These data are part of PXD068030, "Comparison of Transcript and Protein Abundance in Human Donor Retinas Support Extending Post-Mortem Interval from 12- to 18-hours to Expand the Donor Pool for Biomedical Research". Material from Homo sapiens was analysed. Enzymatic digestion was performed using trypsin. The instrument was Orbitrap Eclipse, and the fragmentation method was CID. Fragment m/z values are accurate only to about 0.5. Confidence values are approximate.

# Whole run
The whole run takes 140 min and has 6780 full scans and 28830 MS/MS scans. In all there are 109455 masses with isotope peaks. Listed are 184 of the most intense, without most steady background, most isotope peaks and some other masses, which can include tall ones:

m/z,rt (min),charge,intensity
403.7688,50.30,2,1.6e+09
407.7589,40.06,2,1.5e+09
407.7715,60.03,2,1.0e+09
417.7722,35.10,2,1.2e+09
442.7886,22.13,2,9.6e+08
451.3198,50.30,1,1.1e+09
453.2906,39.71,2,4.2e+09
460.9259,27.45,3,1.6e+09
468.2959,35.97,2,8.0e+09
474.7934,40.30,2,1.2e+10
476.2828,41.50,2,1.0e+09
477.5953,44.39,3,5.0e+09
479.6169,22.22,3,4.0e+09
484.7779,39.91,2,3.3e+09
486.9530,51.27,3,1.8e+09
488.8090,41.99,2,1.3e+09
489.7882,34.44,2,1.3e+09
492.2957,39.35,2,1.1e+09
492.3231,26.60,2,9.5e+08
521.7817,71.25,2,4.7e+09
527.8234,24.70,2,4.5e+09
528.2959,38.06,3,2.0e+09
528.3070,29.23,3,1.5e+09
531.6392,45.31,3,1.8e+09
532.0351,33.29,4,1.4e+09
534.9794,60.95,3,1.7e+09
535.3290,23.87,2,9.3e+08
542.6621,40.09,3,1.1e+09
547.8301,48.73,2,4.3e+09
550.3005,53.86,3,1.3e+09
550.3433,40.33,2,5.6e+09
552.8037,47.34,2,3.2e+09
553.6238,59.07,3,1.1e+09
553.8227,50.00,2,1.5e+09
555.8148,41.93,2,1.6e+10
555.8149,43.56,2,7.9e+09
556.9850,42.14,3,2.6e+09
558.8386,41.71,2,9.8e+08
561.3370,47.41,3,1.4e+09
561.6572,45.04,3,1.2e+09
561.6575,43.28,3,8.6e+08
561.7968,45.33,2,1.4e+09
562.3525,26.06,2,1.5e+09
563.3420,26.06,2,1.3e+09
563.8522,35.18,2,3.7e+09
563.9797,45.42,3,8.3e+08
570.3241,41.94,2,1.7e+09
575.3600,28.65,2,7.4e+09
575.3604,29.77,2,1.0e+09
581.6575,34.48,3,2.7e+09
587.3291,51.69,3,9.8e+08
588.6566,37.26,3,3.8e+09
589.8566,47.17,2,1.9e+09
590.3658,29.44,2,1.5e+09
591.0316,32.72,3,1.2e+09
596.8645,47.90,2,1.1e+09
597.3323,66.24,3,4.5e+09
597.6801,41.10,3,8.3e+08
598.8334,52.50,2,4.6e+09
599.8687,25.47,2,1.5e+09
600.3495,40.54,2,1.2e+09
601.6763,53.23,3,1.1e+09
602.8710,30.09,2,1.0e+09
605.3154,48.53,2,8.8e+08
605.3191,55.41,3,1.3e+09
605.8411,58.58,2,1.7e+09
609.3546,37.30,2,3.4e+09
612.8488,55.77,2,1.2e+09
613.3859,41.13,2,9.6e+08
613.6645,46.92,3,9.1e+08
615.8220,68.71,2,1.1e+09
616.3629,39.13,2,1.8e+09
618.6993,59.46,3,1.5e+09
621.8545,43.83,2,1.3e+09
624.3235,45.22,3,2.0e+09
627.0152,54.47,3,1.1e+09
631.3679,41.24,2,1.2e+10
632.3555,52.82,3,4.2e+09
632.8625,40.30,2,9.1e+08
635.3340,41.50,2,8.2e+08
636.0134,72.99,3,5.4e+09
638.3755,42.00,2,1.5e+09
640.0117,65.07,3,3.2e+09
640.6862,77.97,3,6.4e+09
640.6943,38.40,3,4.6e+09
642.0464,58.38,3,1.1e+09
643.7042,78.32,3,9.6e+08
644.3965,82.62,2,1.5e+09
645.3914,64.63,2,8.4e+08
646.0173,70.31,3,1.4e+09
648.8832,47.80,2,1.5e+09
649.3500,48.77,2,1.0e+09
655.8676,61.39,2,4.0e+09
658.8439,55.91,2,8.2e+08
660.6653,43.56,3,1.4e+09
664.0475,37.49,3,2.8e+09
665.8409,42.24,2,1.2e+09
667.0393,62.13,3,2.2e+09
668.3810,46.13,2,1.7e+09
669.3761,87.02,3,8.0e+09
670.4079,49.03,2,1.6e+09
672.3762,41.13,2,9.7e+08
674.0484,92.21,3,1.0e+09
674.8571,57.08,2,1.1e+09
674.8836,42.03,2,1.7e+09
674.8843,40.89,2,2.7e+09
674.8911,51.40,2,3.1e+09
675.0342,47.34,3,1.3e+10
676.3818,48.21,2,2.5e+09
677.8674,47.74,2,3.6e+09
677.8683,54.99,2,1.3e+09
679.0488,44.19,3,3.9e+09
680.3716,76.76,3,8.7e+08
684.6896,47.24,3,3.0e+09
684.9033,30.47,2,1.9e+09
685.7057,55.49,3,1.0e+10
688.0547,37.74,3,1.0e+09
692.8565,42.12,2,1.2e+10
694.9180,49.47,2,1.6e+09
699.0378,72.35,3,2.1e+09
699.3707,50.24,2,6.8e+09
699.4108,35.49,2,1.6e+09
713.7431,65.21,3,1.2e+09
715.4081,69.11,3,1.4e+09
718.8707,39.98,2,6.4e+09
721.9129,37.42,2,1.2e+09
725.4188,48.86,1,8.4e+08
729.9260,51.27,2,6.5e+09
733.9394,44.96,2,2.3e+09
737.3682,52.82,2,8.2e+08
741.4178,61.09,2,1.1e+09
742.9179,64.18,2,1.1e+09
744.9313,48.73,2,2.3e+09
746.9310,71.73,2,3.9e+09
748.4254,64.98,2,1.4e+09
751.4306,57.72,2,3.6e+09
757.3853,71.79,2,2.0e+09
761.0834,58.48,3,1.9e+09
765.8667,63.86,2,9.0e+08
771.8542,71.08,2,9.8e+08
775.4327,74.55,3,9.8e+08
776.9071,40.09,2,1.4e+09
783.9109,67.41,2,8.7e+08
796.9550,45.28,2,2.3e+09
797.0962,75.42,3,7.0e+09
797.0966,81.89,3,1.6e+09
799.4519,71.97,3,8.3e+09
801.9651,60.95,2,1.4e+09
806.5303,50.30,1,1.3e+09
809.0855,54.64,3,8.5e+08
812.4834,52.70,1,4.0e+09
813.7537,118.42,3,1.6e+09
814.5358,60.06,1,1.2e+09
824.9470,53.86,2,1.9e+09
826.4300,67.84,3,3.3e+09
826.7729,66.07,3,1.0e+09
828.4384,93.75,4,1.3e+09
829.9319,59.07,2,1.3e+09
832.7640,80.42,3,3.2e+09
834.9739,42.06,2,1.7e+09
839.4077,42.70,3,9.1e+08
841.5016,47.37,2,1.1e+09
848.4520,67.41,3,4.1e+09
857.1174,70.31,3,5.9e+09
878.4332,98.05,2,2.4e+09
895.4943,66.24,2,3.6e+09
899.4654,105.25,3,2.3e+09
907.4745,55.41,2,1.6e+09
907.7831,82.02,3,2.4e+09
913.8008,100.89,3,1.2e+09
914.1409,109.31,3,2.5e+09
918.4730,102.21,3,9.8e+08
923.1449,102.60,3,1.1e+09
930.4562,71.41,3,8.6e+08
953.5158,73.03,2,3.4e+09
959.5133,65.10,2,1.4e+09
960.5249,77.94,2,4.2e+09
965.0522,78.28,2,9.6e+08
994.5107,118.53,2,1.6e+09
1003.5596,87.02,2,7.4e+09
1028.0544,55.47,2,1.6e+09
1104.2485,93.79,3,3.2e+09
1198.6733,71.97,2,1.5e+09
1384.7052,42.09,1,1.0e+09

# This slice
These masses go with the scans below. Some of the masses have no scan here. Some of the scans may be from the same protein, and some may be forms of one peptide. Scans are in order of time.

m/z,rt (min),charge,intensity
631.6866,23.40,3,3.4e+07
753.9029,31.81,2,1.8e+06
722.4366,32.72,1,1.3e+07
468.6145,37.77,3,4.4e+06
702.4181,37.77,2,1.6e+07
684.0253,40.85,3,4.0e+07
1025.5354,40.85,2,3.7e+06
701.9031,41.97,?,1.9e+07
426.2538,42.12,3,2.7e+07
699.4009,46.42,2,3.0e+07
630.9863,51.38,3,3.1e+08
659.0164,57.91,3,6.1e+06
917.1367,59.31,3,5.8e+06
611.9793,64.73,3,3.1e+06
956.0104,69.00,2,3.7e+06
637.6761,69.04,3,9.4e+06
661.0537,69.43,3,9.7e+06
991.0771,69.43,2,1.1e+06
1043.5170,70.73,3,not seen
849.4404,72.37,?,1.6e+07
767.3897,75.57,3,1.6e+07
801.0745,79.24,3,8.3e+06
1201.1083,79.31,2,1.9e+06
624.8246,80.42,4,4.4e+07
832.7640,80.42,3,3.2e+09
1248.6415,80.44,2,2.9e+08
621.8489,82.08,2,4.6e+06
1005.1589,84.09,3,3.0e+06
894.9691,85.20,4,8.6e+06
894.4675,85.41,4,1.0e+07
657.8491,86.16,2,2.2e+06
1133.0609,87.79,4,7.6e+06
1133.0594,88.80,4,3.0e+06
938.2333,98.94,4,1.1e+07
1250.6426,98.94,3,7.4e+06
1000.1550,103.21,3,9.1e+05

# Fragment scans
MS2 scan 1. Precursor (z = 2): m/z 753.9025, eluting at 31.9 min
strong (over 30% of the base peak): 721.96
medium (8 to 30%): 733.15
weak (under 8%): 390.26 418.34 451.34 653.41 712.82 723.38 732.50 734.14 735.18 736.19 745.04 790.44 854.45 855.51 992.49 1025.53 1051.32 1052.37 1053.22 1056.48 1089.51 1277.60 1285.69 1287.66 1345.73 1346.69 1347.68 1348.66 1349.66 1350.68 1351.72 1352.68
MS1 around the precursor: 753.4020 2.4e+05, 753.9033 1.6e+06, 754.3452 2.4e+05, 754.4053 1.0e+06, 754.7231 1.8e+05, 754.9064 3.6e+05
Fragment annotation: y1 451.34, y3 653.41, y7 1089.51, b1 418.34, b5 854.45, b7 1056.48, prec-H2O^2 745.04
ID: [+304.2071]-ISM[+15.9949]SDSDK[+304.2071] - 0.70
Source protein: Protein-arginine deiminase type-2 (PADI2, Q9Y2J8), if the peptide is right

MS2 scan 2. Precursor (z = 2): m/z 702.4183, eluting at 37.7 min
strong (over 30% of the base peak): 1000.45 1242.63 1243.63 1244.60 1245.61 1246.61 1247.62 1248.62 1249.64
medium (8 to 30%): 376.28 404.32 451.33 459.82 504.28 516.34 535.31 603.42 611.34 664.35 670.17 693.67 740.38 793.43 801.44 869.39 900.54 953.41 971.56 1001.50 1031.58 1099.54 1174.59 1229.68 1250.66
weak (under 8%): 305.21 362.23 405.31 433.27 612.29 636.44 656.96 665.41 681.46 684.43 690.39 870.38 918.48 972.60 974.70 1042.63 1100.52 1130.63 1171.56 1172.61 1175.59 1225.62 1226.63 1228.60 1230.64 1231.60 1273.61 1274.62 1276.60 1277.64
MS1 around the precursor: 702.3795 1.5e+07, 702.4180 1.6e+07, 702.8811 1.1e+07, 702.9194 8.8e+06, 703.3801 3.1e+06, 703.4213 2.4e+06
Fragment annotation: y7 801.44, y8 900.54, y9 971.56, y10 1042.63, b1 362.23, b2 433.27, b3 504.28, b4 603.42, b5 690.39, b7 918.48, b8 1031.58, b9 1130.63, b10 1229.68, prec-H2O^2 693.67, y9 13C 972.60, b10 13C 1230.64
ID: [+304.2071]-GAAVSNNIVVR - 0.90
Source protein: Neuronal cell adhesion molecule (NRCAM, Q92823)

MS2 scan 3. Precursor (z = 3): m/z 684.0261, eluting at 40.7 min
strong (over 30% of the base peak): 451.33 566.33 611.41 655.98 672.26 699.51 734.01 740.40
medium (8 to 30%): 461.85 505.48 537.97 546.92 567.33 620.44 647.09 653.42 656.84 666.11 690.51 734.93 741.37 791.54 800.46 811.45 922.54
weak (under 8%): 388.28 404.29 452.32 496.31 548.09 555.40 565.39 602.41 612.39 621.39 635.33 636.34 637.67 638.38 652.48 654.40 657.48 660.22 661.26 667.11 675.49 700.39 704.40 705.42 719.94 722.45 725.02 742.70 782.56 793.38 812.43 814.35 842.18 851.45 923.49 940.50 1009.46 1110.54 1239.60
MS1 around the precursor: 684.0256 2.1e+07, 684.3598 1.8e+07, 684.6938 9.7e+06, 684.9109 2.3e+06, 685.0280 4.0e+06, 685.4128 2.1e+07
Fragment annotation: y1 451.33, y2 566.33, y3 653.42, y4 740.40, y5 811.45, y6 940.50, b1 404.29, b5 851.45, b6 922.54, b7 1009.46, b8 1110.54, b9 1239.60, b9^2 620.44, b10^2 655.98, b11^2 699.51, b13^2 800.46, y3-H2O 635.33, y4-H2O 722.45, b7-H2O^2 496.31, b8-H2O^2 546.92, b9-H2O^2 611.41, b10-H2O^2 647.09, b11-H2O^2 690.51, b12-H2O^2 734.01, b13-H2O^2 791.54, b6^2 or y6-H2O^2 461.85, b7^2 or b2 505.48, y1 13C 452.32, y2 13C 567.33, y3 13C 654.40, y4 13C 741.37, y5 13C 812.43
ID: [+304.2071]-VTMSQASTEASSDK[+304.2071] - 0.99
Source protein: Protein-arginine deiminase type-2 (PADI2, Q9Y2J8)

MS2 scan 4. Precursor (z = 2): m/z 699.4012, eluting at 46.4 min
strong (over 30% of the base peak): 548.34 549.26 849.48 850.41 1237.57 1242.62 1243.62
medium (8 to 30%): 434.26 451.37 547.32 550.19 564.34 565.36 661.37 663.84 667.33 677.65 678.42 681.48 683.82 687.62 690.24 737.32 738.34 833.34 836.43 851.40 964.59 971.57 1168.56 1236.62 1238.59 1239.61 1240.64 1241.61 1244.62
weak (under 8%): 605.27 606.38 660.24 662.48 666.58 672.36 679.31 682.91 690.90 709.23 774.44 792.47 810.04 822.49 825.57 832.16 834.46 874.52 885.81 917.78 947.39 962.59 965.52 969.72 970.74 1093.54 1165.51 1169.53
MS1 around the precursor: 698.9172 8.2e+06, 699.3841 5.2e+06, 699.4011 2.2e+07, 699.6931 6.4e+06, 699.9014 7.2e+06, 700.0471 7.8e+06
Fragment annotation: y1 451.37, y2 548.34, y3 661.37, y4 792.47, y5 849.48, y6 964.59, b1 434.26, b4 737.32, b5 850.41, y4-H2O 774.44, a5 822.49, prec-H2O^2 690.24, y3 13C 662.48, b4 13C 738.34, b5 13C 851.40, y6 13C 965.52
ID: [+304.2071]-EDGMLPK[+304.2071] - 0.99
Source protein: Neuronal cell adhesion molecule (NRCAM, Q92823)

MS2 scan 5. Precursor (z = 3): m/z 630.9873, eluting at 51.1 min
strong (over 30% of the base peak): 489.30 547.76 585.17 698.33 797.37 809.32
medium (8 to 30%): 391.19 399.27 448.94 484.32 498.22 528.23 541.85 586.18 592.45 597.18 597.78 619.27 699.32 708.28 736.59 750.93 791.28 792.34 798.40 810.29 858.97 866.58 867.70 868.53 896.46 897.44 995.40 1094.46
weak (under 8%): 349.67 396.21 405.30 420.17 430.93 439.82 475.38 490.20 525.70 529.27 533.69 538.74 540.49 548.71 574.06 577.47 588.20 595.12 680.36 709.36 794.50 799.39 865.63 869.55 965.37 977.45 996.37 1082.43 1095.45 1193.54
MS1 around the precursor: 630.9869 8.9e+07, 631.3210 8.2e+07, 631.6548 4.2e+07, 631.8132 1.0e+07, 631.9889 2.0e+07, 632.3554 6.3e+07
Fragment annotation: y3 391.19, y4 528.23, y5 585.17, y6 698.33, y6^2 349.67, y7 797.37, y7^2 399.27, y8 896.46, y8^2 448.94, y9 1082.43, y9^2 541.85, y10^2 592.45, y13^2 736.59, b1 420.17, b4 708.28, b5 809.32, b6 995.40, b6^2 498.22, b7 1094.46, b7^2 547.76, b8 1193.54, b8^2 597.18, b11^2 750.93, b12^2 794.50, b13^2 858.97, b5-H2O 791.28, b6-H2O 977.45, b7-H2O^2 538.74, y4 13C 529.27, y5 13C 586.18, y6 13C 699.32, b4 13C 709.36, b5-H2O 13C 792.34, y7 13C 798.40, b5 13C 810.29, y8 13C 897.44, b6 13C 996.37, b7 13C 1095.45
ID: [+304.2071]-DC[+57.0215]GATWVVLGHSER - 0.99
Source protein: Triosephosphate isomerase (TPI1, P60174)

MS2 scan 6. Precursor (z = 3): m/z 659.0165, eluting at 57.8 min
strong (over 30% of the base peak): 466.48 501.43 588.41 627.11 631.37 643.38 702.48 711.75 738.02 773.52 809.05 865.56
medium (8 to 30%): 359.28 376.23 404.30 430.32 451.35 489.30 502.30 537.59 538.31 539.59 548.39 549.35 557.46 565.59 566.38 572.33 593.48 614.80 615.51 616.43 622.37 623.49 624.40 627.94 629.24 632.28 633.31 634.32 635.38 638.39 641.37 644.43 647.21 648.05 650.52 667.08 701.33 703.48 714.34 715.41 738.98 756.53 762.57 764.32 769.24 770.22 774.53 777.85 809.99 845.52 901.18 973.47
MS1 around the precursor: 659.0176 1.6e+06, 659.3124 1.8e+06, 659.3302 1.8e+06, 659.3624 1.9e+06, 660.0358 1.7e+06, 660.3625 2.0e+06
Fragment annotation: y3 359.28, y4 430.32, y5 501.43, y6 572.33, y7 643.38, y8 714.34, y9 845.52, y10 973.47, b9^2 631.37, b10^2 667.08, b11^2 702.48, b12^2 738.02, b13^2 773.52, b14^2 809.05, b15^2 865.56, b16^2 901.18, y5 13C 502.30, y8 13C 715.41
ID: [+304.2071]-QGPTNEAQMAAAAALAR - 0.90
Source protein: UBX domain-containing protein 6 (UBXN6, Q9BZV1)

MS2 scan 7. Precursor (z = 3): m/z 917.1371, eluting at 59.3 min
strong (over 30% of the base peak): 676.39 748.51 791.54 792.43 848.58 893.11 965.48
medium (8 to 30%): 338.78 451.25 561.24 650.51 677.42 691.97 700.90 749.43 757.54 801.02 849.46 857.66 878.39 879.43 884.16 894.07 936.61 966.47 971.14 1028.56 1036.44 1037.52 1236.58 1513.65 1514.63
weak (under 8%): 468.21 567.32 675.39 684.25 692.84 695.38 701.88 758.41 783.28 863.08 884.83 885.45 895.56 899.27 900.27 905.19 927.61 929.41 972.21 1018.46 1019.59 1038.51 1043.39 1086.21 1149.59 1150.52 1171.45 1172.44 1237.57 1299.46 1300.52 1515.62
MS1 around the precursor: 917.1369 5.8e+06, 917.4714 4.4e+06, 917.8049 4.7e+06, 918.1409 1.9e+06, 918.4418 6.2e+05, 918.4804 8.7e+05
Fragment annotation: y1 451.25, y3 676.39, y3^2 338.78, y4 791.54, y5 878.39, y6 965.48, y7 1036.44, y8 1149.59, y9 1236.58, y10^2 675.39, b3 684.25, b6 1043.39, b7 1171.45, b8 1299.46, b8^2 650.51, b9^2 700.90, b10 1513.65, b10^2 757.54, b11^2 801.02, b12^2 857.66, b13^2 893.11, b14^2 936.61, b17^2 1086.21, y2-H2O 561.24, y7-H2O 1018.46, b9-H2O^2 691.97, b10-H2O^2 748.51, b12-H2O^2 848.58, b13-H2O^2 884.16, b15-H2O^2 971.14, b16-H2O^2 1028.56, y3 13C 677.42, y4 13C 792.43, y5 13C 879.43, y6 13C 966.47, b7 13C 1172.44, y9 13C 1237.57, b8 13C 1300.52, b10 13C 1514.63
ID: [+304.2071]-SYEC[+57.0215]QAQQTISLASSDPQK[+304.2071] - 0.99
Source protein: Lysosome-associated membrane glycoprotein 5 (LAMP5, Q9UJQ1)

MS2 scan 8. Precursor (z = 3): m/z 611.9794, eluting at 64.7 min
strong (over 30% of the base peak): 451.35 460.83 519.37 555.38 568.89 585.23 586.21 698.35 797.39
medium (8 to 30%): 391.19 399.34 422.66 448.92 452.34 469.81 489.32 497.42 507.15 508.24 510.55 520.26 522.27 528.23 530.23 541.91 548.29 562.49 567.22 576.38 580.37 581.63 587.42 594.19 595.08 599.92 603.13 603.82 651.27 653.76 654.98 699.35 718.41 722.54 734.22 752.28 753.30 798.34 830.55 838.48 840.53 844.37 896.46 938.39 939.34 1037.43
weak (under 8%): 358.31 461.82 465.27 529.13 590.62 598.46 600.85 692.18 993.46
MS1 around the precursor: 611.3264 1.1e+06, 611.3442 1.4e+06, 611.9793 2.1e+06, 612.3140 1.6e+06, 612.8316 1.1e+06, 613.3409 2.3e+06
Compared with scan 5, this peptide measures about 57.02 Da lighter. Shared peaks include scan 5's y4, y5, y6, y7, y7^2, y8, y8^2 and y9^2. Moved by the same mass, divided by the ion's charge: scan 5's b4 to 651.27, b5 to 752.28, b6 to 938.39, b7 to 1037.43, b7^2 to 519.37.
Fragment annotation: y3 391.19, y4 528.23, y5 585.23, y6 698.35, y7 797.39, y7^2 399.34, y8 896.46, y8^2 448.92, y9^2 541.91, b4 651.27, b5 752.28, b6 938.39, b7 1037.43, b7^2 519.37, b8^2 568.89, b10^2 653.76, b11^2 722.54, b13^2 830.55, y5-H2O 567.22, y4 13C 529.13, y5 13C 586.21, y6 13C 699.35, b5 13C 753.30, y7 13C 798.34, b6 13C 939.34
ID: [+304.2071]-DCGATWVVLGHSER - 0.99
Source protein: Triosephosphate isomerase (TPI1, P60174)

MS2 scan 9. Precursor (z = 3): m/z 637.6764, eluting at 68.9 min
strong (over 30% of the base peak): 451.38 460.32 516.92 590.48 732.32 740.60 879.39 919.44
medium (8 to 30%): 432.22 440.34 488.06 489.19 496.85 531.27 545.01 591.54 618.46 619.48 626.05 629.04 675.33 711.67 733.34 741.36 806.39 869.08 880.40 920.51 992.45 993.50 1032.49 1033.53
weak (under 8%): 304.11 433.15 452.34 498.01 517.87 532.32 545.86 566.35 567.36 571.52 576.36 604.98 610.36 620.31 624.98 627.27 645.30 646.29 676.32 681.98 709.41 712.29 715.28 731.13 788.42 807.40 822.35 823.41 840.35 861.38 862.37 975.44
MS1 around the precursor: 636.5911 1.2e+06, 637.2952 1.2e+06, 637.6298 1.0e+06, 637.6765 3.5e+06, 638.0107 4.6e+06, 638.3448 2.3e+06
Fragment annotation: y2 304.11, y3 432.22, y4 531.27, y5 645.30, y6 732.32, y7 879.39, y7^2 440.34, y8 992.45, y8^2 496.85, b5 806.39, b6 919.44, b6^2 460.32, b7 1032.49, b7^2 516.92, b8^2 590.48, b11^2 740.60, b13^2 869.08, y6-NH3 715.28, y7-H2O 861.38, y7-NH3 862.37, y8-NH3 975.44, b5-H2O 788.42, y3 13C 433.15, y4 13C 532.32, y5 13C 646.29, y6 13C 733.34, b5 13C 807.40, y7 13C 880.40, b6 13C 920.51, y8 13C 993.50, b7 13C 1033.53
ID: [+304.2071]-IDGDTIIFSNVQER - 0.99
Source protein: Neuronal cell adhesion molecule (NRCAM, Q92823)

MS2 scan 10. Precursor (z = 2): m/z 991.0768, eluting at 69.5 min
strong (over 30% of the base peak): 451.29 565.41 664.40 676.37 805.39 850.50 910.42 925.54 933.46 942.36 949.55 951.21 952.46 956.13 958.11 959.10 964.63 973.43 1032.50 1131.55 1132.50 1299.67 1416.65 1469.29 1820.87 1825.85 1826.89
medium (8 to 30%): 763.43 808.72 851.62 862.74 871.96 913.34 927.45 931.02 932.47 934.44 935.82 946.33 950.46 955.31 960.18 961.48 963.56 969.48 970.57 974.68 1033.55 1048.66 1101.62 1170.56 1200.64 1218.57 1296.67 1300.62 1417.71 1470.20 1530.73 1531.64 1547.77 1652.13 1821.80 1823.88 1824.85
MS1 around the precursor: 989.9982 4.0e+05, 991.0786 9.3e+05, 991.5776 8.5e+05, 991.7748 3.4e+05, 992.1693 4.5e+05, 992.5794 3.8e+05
Fragment annotation: y1 451.29, y2 565.41, y3 664.40, y4 763.43, y5 850.50, y6 949.55, y7 1048.66, y11 1547.77, b3 676.37, b4 805.39, b5 933.46, b6 1032.50, b7 1131.55, b8 1218.57, b10 1416.65, b11 1530.73, y6-NH3 932.47, b8-H2O 1200.64, b9-H2O 1299.67, y5 13C 851.62, b5 13C 934.44, y6 13C 950.46, b6 13C 1033.55, b7 13C 1132.50, b11 13C 1531.64
ID: [+304.2071]-ELEEQVVSVVNK[+304.2071] - 0.99
Source protein: Trafficking protein particle complex subunit 8 (TRAPPC8, Q9Y2L5)

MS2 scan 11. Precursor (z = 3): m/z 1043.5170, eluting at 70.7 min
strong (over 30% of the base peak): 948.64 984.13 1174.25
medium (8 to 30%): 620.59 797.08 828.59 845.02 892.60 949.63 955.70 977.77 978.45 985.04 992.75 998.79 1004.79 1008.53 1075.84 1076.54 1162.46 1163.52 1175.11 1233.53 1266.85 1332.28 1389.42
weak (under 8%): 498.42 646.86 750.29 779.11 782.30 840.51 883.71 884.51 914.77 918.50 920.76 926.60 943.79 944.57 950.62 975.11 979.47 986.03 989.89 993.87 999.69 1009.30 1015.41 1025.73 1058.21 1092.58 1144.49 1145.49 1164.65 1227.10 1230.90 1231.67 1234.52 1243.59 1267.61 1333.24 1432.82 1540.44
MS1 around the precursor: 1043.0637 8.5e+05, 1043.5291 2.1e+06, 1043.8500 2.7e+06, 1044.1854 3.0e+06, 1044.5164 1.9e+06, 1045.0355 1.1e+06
Fragment annotation: y7 782.30, y9 978.45, y11 1162.46, y12 1233.53, b3^2 498.42, b4 1092.58, b6^2 646.86, b9^2 797.08, b10^2 840.51, b12^2 948.64, b13^2 984.13, b15^2 1075.84, b17^2 1174.25, b19^2 1266.85, b20^2 1332.28, b21^2 1389.42, b22^2 1432.82, y11-H2O 1144.49, y9 13C 979.47, y12 13C 1234.52
ID: [+304.2071]-EK[+304.2071]EPAEGNESSEAPSPVNAMNSFV - 0.99
Source protein: Neuronal cell adhesion molecule (NRCAM, Q92823)

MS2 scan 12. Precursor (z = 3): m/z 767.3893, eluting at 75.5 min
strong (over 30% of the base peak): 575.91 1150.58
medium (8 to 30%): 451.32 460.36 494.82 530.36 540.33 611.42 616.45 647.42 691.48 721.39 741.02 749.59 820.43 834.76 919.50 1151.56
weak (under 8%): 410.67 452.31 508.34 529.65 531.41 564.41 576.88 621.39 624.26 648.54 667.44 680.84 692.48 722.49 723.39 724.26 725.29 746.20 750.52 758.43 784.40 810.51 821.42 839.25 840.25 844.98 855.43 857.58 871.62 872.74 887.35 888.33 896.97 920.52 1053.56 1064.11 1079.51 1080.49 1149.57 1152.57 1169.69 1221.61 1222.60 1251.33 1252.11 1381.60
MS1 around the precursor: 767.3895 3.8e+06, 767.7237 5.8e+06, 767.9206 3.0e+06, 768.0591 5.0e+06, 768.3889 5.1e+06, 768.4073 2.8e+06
Fragment annotation: y4 508.34, y5 621.39, y6 784.40, y7 855.43, y9 1053.56, y10^2 575.91, y11 1221.61, y11^2 611.42, y12 1381.60, y12^2 691.48, y13^2 741.02, b4 721.39, b5 820.43, b6 919.50, b6^2 460.36, b7 1079.51, b7^2 540.33, a3 564.41, y10 or b8 1150.58, b4 13C 722.49, b5 13C 821.42, b6 13C 920.52, b7 13C 1080.49, y11 13C 1222.60
ID: [+304.2071]-ADTEVVC[+57.0215]APPTAYIDFAR - 0.99
Source protein: Triosephosphate isomerase (TPI1, P60174)

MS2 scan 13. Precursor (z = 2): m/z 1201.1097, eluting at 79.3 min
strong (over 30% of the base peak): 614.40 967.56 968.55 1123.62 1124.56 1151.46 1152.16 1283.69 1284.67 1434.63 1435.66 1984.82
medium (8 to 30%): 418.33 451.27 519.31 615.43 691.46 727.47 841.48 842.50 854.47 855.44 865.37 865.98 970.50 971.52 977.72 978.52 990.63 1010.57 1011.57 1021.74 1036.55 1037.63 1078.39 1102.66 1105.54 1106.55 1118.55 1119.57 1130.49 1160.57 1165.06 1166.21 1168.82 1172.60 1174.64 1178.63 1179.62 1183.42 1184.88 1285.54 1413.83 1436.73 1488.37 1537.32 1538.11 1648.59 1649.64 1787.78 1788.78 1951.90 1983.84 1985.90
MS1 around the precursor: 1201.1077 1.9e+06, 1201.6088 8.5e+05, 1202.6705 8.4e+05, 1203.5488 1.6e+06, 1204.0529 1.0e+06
Fragment annotation: y1 451.27, y2 614.40, y3 727.47, y4 841.48, y5 970.50, y8 1283.69, y9 1434.63, y14 1983.84, b1 418.33, b2 519.31, b4 691.46, b5 854.47, b6 967.56, b7 1118.55, b13 1787.78, y7-H2O 1178.63, y7-NH3 1179.62, y2 13C 615.43, y4 13C 842.50, b5 13C 855.44, b6 13C 968.55, y5 13C 971.52, b7 13C 1119.57, y8 13C 1284.67
ID: [+304.2071]-ITGDYLC[+47.9847]SPEENIYK[+304.2071] - 0.90
Source protein: Protein unc-119 homolog A (UNC119, Q13432)

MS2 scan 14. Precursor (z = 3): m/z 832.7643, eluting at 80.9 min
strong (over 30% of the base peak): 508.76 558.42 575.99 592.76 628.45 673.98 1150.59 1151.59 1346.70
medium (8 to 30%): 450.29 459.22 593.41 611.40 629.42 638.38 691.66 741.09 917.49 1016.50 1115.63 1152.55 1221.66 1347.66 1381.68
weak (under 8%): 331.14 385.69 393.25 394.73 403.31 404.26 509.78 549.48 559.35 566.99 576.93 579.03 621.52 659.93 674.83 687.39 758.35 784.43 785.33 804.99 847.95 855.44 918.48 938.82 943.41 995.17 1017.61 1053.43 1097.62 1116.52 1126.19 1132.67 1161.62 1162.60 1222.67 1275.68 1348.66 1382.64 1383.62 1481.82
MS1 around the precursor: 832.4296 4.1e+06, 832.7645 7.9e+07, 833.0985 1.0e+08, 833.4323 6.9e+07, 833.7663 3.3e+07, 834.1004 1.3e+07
Compared with scan 12, this peptide measures about 196.12 Da heavier. Recurring here: scan 12's y7, y9, y10^2, y11, y11^2, y12, y12^2 and y13^2. Shifted by that mass, divided by the ion's charge: scan 12's b4 to 917.49 (b6 here), b5 to 1016.50 (b7 here), b6 to 1115.63 (b8 here), b6^2 to 558.42 (b8^2 here), b7 to 1275.68 (b9 here).
Fragment annotation: y3 393.25, y6 784.43, y7 855.44, y9 1053.43, y10 1150.59, y10^2 575.99, y11 1221.66, y11^2 611.40, y12 1381.68, y12^2 691.66, y13^2 741.09, b1 404.26, b4 687.39, b6 917.49, b6^2 459.22, b7 1016.50, b7^2 508.76, b8 1115.63, b8^2 558.42, b9 1275.68, b9^2 638.38, b10 1346.70, b10^2 673.98, b16^2 995.17, b19^2 1161.62, y10-H2O^2 566.99, b14-H2O^2 847.95, y6 13C 785.33, b6 13C 918.48, b7 13C 1017.61, b8 13C 1116.52, y10 13C 1151.59, y11 13C 1222.67, b10 13C 1347.66, y12 13C 1382.64
ID: [+304.2071]-VPADTEVVC[+57.0215]APPTAYIDFAR - 0.99
Source protein: Triosephosphate isomerase (TPI1, P60174)

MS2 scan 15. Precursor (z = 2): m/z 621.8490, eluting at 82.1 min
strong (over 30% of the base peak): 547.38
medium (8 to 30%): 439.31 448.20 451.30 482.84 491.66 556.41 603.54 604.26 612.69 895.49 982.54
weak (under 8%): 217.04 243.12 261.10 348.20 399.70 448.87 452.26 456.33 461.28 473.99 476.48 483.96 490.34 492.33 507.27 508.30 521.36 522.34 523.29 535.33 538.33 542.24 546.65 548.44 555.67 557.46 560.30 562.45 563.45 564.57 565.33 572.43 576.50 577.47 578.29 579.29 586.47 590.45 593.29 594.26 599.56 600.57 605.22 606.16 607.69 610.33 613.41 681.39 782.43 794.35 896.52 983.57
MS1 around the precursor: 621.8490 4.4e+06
Fragment annotation: y2 261.10, y3 348.20, y4 461.28, y5 562.45, b3 610.33, b4 681.39, b5 782.43, b6 895.49, b7 982.54, prec-H2O^2 612.69, y5 13C 563.45, b6 13C 896.52, b7 13C 983.57
ID: [+304.2071]-GTFATLSEL - 0.80
Source protein: Hemoglobin subunit beta (HBB, P68871) (or a close relative), if the peptide is right

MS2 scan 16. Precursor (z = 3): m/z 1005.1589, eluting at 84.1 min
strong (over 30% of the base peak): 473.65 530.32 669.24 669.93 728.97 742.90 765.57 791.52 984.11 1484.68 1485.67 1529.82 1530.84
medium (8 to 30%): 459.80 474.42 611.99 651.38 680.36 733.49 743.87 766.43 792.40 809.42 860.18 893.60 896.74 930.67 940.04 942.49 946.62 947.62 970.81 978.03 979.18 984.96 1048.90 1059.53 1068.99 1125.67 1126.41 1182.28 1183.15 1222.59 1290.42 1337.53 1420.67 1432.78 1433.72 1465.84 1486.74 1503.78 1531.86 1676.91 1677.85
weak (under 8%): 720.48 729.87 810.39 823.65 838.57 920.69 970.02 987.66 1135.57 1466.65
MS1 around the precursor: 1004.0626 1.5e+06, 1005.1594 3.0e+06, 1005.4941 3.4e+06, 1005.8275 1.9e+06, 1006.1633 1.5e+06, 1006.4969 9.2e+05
Fragment annotation: y5 651.38, y9 1135.57, y12 1432.78, y13 1529.82, y13^2 765.57, y14 1676.91, y16^2 978.03, b3 680.36, b4 809.42, b5 946.62, b5^2 473.65, b6 1059.53, b6^2 530.32, b8 1337.53, b8^2 669.24, b9 1484.68, b9^2 742.90, b10^2 791.52, b13^2 940.04, b15^2 1068.99, b16^2 1125.67, b17^2 1182.28, b19^2 1290.42, b21^2 1420.67, b7^2 or y10^2 611.99, y15^2 or b12^2 896.74, y10 or b7 1222.59, b4 13C 810.39, y12 13C 1433.72, b9 13C 1485.67, y13 13C 1530.84, y14 13C 1677.85
ID: [+304.2071]-NTC[+57.0215]EHIYDFPPLSEELISEM[+15.9949]IR - 0.99
Source protein: Protein unc-119 homolog A (UNC119, Q13432)

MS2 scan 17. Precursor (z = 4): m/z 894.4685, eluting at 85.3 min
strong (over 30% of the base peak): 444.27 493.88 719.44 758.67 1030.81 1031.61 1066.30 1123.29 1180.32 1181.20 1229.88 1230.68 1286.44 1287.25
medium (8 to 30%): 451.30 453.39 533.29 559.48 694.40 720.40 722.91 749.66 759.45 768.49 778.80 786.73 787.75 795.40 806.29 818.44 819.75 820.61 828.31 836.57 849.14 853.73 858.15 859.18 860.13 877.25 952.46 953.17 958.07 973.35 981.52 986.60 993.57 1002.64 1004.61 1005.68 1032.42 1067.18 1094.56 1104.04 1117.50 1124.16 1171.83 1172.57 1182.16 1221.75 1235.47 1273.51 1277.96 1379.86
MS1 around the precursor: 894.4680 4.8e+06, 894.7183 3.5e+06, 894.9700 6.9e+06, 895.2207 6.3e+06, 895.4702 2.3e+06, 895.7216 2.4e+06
Fragment annotation: y10 1273.51, y16^2 952.46, y18^2 1030.81, y19^2 1066.30, y20^2 1123.29, y21^2 1180.32, y22^2 1229.88, y23^2 1286.44, y23^3 858.15, b2 533.29, b4 719.44, b5 818.44, b7 1004.61, b8 1117.50, b12^2 758.67, b17^2 958.07, b7-H2O 986.60, b15-H2O^2 877.25, b4 13C 720.40
ID: [+304.2071]-EVGEVSVLVNNAGVVSGHHLLEC[+57.0215]PDELIER - 0.90
Source protein: Retinol dehydrogenase 10 (RDH10, Q8IZV5)

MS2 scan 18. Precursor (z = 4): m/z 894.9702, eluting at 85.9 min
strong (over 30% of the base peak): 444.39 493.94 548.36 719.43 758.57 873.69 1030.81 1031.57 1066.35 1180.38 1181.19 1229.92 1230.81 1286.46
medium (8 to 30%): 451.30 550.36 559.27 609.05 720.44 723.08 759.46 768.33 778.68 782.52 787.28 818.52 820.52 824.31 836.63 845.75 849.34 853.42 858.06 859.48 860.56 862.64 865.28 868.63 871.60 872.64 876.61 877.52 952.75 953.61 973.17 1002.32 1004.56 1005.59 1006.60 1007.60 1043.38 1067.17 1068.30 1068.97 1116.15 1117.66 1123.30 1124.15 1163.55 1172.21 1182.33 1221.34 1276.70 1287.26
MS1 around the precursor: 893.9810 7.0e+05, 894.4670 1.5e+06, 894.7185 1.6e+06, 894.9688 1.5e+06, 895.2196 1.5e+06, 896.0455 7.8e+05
Fragment annotation: y7 871.60, y14^2 859.48, y16^2 952.75, y17^2 1002.32, y18^2 1030.81, y19^2 1066.35, y20^2 1123.30, y21^2 1180.38, y22^2 1229.92, y23^2 1286.46, y23^3 858.06, b4 719.43, b5 818.52, b7 1004.56, b8 1117.66, y7-H2O 853.42, y21^3 or b13^2 787.28, b4 13C 720.44
ID: [+304.2071]-EVGEVSVLVNNAGVVSGHHLLEC[+57.0215]PDELIER with an M+2 precursor - 0.98
Source protein: Retinol dehydrogenase 10 (RDH10, Q8IZV5)

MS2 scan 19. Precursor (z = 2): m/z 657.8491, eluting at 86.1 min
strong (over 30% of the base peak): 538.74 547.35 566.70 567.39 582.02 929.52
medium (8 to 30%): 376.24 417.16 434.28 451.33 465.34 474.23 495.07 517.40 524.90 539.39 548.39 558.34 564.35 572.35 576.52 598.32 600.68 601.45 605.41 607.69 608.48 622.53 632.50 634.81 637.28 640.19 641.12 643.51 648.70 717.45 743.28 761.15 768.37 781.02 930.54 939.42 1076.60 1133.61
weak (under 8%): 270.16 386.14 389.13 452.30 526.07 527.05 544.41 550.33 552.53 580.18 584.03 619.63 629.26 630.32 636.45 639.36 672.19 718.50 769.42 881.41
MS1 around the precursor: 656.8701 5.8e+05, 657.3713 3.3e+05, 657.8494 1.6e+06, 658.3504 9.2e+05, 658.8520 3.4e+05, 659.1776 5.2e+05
Fragment annotation: y3 386.14, y5 598.32, y7 768.37, y8 881.41, b1 434.28, b2 547.35, b4 717.45, b6 929.52, b7 1076.60, b8 1133.61, y5-H2O 580.18, y6-H2O 637.28, a3 632.50, prec-H2O^2 648.70, b2 13C 548.39, b4 13C 718.50, y7 13C 769.42, b6 13C 930.54
ID: [+304.2071]-ELLGPDFGY - 0.99
Source protein: Protein-arginine deiminase type-2 (PADI2, Q9Y2J8)

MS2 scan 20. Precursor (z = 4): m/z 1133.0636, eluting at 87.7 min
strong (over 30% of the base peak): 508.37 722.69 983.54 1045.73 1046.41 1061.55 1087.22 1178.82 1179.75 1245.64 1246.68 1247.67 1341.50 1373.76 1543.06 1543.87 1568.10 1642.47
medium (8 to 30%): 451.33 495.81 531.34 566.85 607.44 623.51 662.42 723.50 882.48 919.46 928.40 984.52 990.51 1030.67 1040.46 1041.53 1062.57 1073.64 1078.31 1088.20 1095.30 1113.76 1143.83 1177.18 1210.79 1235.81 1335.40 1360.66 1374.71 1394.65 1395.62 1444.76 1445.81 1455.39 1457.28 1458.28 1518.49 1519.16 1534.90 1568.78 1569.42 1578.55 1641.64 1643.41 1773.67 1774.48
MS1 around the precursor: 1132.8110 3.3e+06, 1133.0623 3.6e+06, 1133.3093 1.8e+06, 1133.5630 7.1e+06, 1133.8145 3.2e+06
Fragment annotation: y1 451.33, y2 508.37, y3 607.44, y5 882.48, y6 983.54, y8 1247.67, y9 1394.65, y15^2 1073.64, y17^2 1178.82, y22^2 1457.28, y24^2 1543.06, y25^2 1578.55, y26^2 1642.47, y26^3 1095.30, b3 662.42, b6 919.46, b7 990.51, b8 1061.55, b8^2 531.34, b9^2 566.85, b10 1245.64, b10^2 623.51, b11 1373.76, b12 1444.76, b18^2 1030.67, b19^2 1087.22, b20^2 1143.83, b26^2 1518.49, b27^2 1568.10, b28^2 1641.64, b30^2 1773.67, y25-H2O^2 1569.42, y6 13C 984.52, b8 13C 1062.57, b10 13C 1246.68, b11 13C 1374.71, y9 13C 1395.62, b12 13C 1445.81
ID: [+304.2071]-DLEAADAAALQAGNGEEEILPHC[+57.0215]NLQVFTYTC[+57.0215]DVGK[+304.2071] with an M+1 precursor - 0.90; else [+304.2071]-DLEAADAAALQAGN[+0.9840]GEEEILPHC[+57.0215]NLQVFTYTC[+57.0215]DVGK[+304.2071] - 0.05
The extra dalton could be deamidation or an isotope peak.
Source protein: Retinol dehydrogenase 10 (RDH10, Q8IZV5)

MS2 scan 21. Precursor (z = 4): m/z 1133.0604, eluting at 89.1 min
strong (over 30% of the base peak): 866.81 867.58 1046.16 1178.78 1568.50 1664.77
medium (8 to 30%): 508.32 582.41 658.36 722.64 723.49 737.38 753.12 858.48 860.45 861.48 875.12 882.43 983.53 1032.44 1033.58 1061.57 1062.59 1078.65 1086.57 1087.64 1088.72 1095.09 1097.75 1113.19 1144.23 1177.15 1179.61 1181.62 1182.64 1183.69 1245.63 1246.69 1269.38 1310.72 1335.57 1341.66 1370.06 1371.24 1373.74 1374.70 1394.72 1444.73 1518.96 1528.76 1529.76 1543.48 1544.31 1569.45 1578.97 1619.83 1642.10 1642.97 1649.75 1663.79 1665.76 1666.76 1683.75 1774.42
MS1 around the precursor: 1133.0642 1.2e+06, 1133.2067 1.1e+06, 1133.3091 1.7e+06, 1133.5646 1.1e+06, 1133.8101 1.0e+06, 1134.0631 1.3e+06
Fragment annotation: y2 508.32, y5 882.43, y6 983.53, y9 1394.72, y17^2 1178.78, y19^3 866.81, y24^2 1543.48, y25^2 1578.97, b8 1061.57, b10 1245.63, b11 1373.74, b12 1444.73, b19^2 1087.64, b20^2 1144.23, b26^2 1518.96, b27^2 1568.50, b28^2 1642.10, b19-H2O^2 1078.65, b8 13C 1062.59, b10 13C 1246.69, b11 13C 1374.70
ID: [+304.2071]-DLEAADAAALQAGN[+0.9840]GEEEILPHC[+57.0215]NLQVFTYTC[+57.0215]DVGK[+304.2071] - 0.65
Source protein: Retinol dehydrogenase 10 (RDH10, Q8IZV5), if the peptide is right

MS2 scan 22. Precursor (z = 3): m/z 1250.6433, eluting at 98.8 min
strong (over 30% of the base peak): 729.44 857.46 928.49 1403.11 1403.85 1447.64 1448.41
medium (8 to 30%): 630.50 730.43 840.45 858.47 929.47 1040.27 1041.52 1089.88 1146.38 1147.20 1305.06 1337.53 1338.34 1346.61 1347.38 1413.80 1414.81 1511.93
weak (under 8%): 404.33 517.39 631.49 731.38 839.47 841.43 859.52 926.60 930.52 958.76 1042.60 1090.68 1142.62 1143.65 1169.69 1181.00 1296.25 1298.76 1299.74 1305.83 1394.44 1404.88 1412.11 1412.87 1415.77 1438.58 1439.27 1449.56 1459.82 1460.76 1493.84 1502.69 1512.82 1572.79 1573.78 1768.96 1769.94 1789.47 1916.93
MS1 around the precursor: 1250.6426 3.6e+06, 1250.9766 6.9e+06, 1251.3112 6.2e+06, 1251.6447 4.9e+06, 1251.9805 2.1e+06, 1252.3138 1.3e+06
Fragment annotation: y6 729.44, y7 857.46, y8 928.49, y9 1041.52, y10 1142.62, y13 1459.82, y14 1572.79, b1 404.33, b2 517.39, b3 630.50, b6 926.60, b8 1169.69, b9 1298.76, b10 1413.80, b13 1768.96, b15^2 1040.27, b16^2 1089.88, b17^2 1146.38, b20^2 1305.06, b23^2 1447.64, y7-H2O 839.47, y7-NH3 840.45, y24-H2O^2 1403.85, b11-NH3 1493.84, b22-H2O^2 1403.11, b3 13C 631.49, y6 13C 730.43, y7-NH3 13C 841.43, y7 13C 858.47, y8 13C 929.47, y9 13C 1042.60, y10 13C 1143.65, b9 13C 1299.74, b10 13C 1414.81, y13 13C 1460.76, y14 13C 1573.78, b13 13C 1769.94
ID: [+304.2071]-VLLPAQDQEDPEEFYVLSETTLAQPQSLER - 0.99
Source protein: UBX domain-containing protein 6 (UBXN6, Q9BZV1)

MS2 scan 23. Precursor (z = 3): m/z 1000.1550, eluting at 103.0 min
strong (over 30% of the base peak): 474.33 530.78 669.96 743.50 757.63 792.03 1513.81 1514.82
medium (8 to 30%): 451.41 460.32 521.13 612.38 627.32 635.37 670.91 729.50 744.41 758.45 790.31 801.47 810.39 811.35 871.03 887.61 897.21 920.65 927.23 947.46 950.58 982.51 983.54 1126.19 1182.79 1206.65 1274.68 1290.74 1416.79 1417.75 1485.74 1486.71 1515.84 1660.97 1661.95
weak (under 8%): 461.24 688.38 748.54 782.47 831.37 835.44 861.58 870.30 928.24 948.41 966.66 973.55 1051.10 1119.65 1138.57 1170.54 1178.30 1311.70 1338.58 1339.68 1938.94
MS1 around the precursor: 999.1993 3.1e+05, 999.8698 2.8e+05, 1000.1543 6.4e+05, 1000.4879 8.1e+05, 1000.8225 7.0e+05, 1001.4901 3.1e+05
Fragment annotation: y5 635.37, y7 861.58, y9 1119.65, y10 1206.65, y12 1416.79, y13 1513.81, y13^2 757.63, y14 1660.97, y16 1938.94, b4 810.39, b5 947.46, b5^2 474.33, b6^2 530.78, b7^2 612.38, b8 1338.58, b8^2 669.96, b9 1485.74, b9^2 743.50, b10^2 792.03, b12^2 897.21, b16^2 1126.19, b17^2 1182.79, y8-NH3 973.55, a4 782.47, b4 13C 811.35, b5 13C 948.41, b8 13C 1339.68, y12 13C 1417.75, b9 13C 1486.71, y13 13C 1514.82, y14 13C 1661.95
ID: [+304.2071]-N[+0.9840]TC[+57.0215]EHIYDFPPLSEELISEMIR - 0.95
Source protein: Protein unc-119 homolog A (UNC119, Q13432)

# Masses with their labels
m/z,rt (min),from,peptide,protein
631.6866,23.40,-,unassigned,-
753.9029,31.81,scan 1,[+304.2071]-ISM[+15.9949]SDSDK[+304.2071] (uncertain),"PADI2, if the peptide is right"
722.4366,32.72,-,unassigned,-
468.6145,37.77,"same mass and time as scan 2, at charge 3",[+304.2071]-GAAVSNNIVVR,NRCAM
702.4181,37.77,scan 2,[+304.2071]-GAAVSNNIVVR,NRCAM
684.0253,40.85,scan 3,[+304.2071]-VTMSQASTEASSDK[+304.2071],PADI2
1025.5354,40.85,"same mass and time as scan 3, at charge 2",[+304.2071]-VTMSQASTEASSDK[+304.2071],PADI2
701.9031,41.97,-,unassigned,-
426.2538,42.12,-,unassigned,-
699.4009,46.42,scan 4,[+304.2071]-EDGMLPK[+304.2071],NRCAM
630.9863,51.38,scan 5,[+304.2071]-DC[+57.0215]GATWVVLGHSER,TPI1
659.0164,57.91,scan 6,[+304.2071]-QGPTNEAQMAAAAALAR,UBXN6
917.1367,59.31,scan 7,[+304.2071]-SYEC[+57.0215]QAQQTISLASSDPQK[+304.2071],LAMP5
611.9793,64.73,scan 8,[+304.2071]-DCGATWVVLGHSER,TPI1
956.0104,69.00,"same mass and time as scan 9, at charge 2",[+304.2071]-IDGDTIIFSNVQER,NRCAM
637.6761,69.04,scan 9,[+304.2071]-IDGDTIIFSNVQER,NRCAM
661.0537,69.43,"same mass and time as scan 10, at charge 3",[+304.2071]-ELEEQVVSVVNK[+304.2071],TRAPPC8
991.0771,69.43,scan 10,[+304.2071]-ELEEQVVSVVNK[+304.2071],TRAPPC8
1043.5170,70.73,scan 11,[+304.2071]-EK[+304.2071]EPAEGNESSEAPSPVNAMNSFV,NRCAM
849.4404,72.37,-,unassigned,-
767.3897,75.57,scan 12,[+304.2071]-ADTEVVC[+57.0215]APPTAYIDFAR,TPI1
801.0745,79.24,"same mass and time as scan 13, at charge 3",[+304.2071]-ITGDYLC[+47.9847]SPEENIYK[+304.2071],UNC119
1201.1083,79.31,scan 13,[+304.2071]-ITGDYLC[+47.9847]SPEENIYK[+304.2071],UNC119
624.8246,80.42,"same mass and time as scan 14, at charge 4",[+304.2071]-VPADTEVVC[+57.0215]APPTAYIDFAR,TPI1
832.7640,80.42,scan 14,[+304.2071]-VPADTEVVC[+57.0215]APPTAYIDFAR,TPI1
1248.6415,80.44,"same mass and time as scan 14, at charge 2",[+304.2071]-VPADTEVVC[+57.0215]APPTAYIDFAR,TPI1
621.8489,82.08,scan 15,[+304.2071]-GTFATLSEL (uncertain),"HBB (or a close relative), if the peptide is right"
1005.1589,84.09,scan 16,[+304.2071]-NTC[+57.0215]EHIYDFPPLSEELISEM[+15.9949]IR,UNC119
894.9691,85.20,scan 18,[+304.2071]-EVGEVSVLVNNAGVVSGHHLLEC[+57.0215]PDELIER with an M+2 precursor,RDH10
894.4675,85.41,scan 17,[+304.2071]-EVGEVSVLVNNAGVVSGHHLLEC[+57.0215]PDELIER,RDH10
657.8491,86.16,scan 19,[+304.2071]-ELLGPDFGY,PADI2
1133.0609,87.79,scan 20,[+304.2071]-DLEAADAAALQAGNGEEEILPHC[+57.0215]NLQVFTYTC[+57.0215]DVGK[+304.2071] with an M+1 precursor,RDH10
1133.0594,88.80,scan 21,[+304.2071]-DLEAADAAALQAGN[+0.9840]GEEEILPHC[+57.0215]NLQVFTYTC[+57.0215]DVGK[+304.2071] (uncertain),"RDH10, if the peptide is right"
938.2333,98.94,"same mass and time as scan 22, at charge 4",[+304.2071]-VLLPAQDQEDPEEFYVLSETTLAQPQSLER,UBXN6
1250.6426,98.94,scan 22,[+304.2071]-VLLPAQDQEDPEEFYVLSETTLAQPQSLER,UBXN6
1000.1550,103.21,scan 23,[+304.2071]-N[+0.9840]TC[+57.0215]EHIYDFPPLSEELISEMIR,UNC119

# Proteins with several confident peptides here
- Scans 2, 4, 9 and 11: 4 peptides of Neuronal cell adhesion molecule (NRCAM, Q92823). These scans cover residues 130-140, 307-313, 412-425 and 1281-1304 of its 1304 residues.
- Scans 3 and 19: 2 peptides of Protein-arginine deiminase type-2 (PADI2, Q9Y2J8). These scans cover residues 79-92 and 384-392 of its 665 residues. Scan 1 may belong here too.
- Scans 5, 8, 12 and 14: 3 peptides of Triosephosphate isomerase (TPI1, P60174). These scans cover residues 34-53 and 86-99 of its 249 residues.
- Scans 6 and 22: 2 peptides of UBX domain-containing protein 6 (UBXN6, Q9BZV1). These scans cover residues 46-62 and 226-255 of its 441 residues.
- Scans 13, 16 and 23: 2 peptides of Protein unc-119 homolog A (UNC119, Q13432). These scans cover residues 71-85 and 188-209 of its 240 residues.
- Scans 17, 18 and 20: 2 peptides of Retinol dehydrogenase 10 (RDH10, Q8IZV5). These scans cover residues 86-121 and 135-164 of its 341 residues. Scan 21 may belong here too.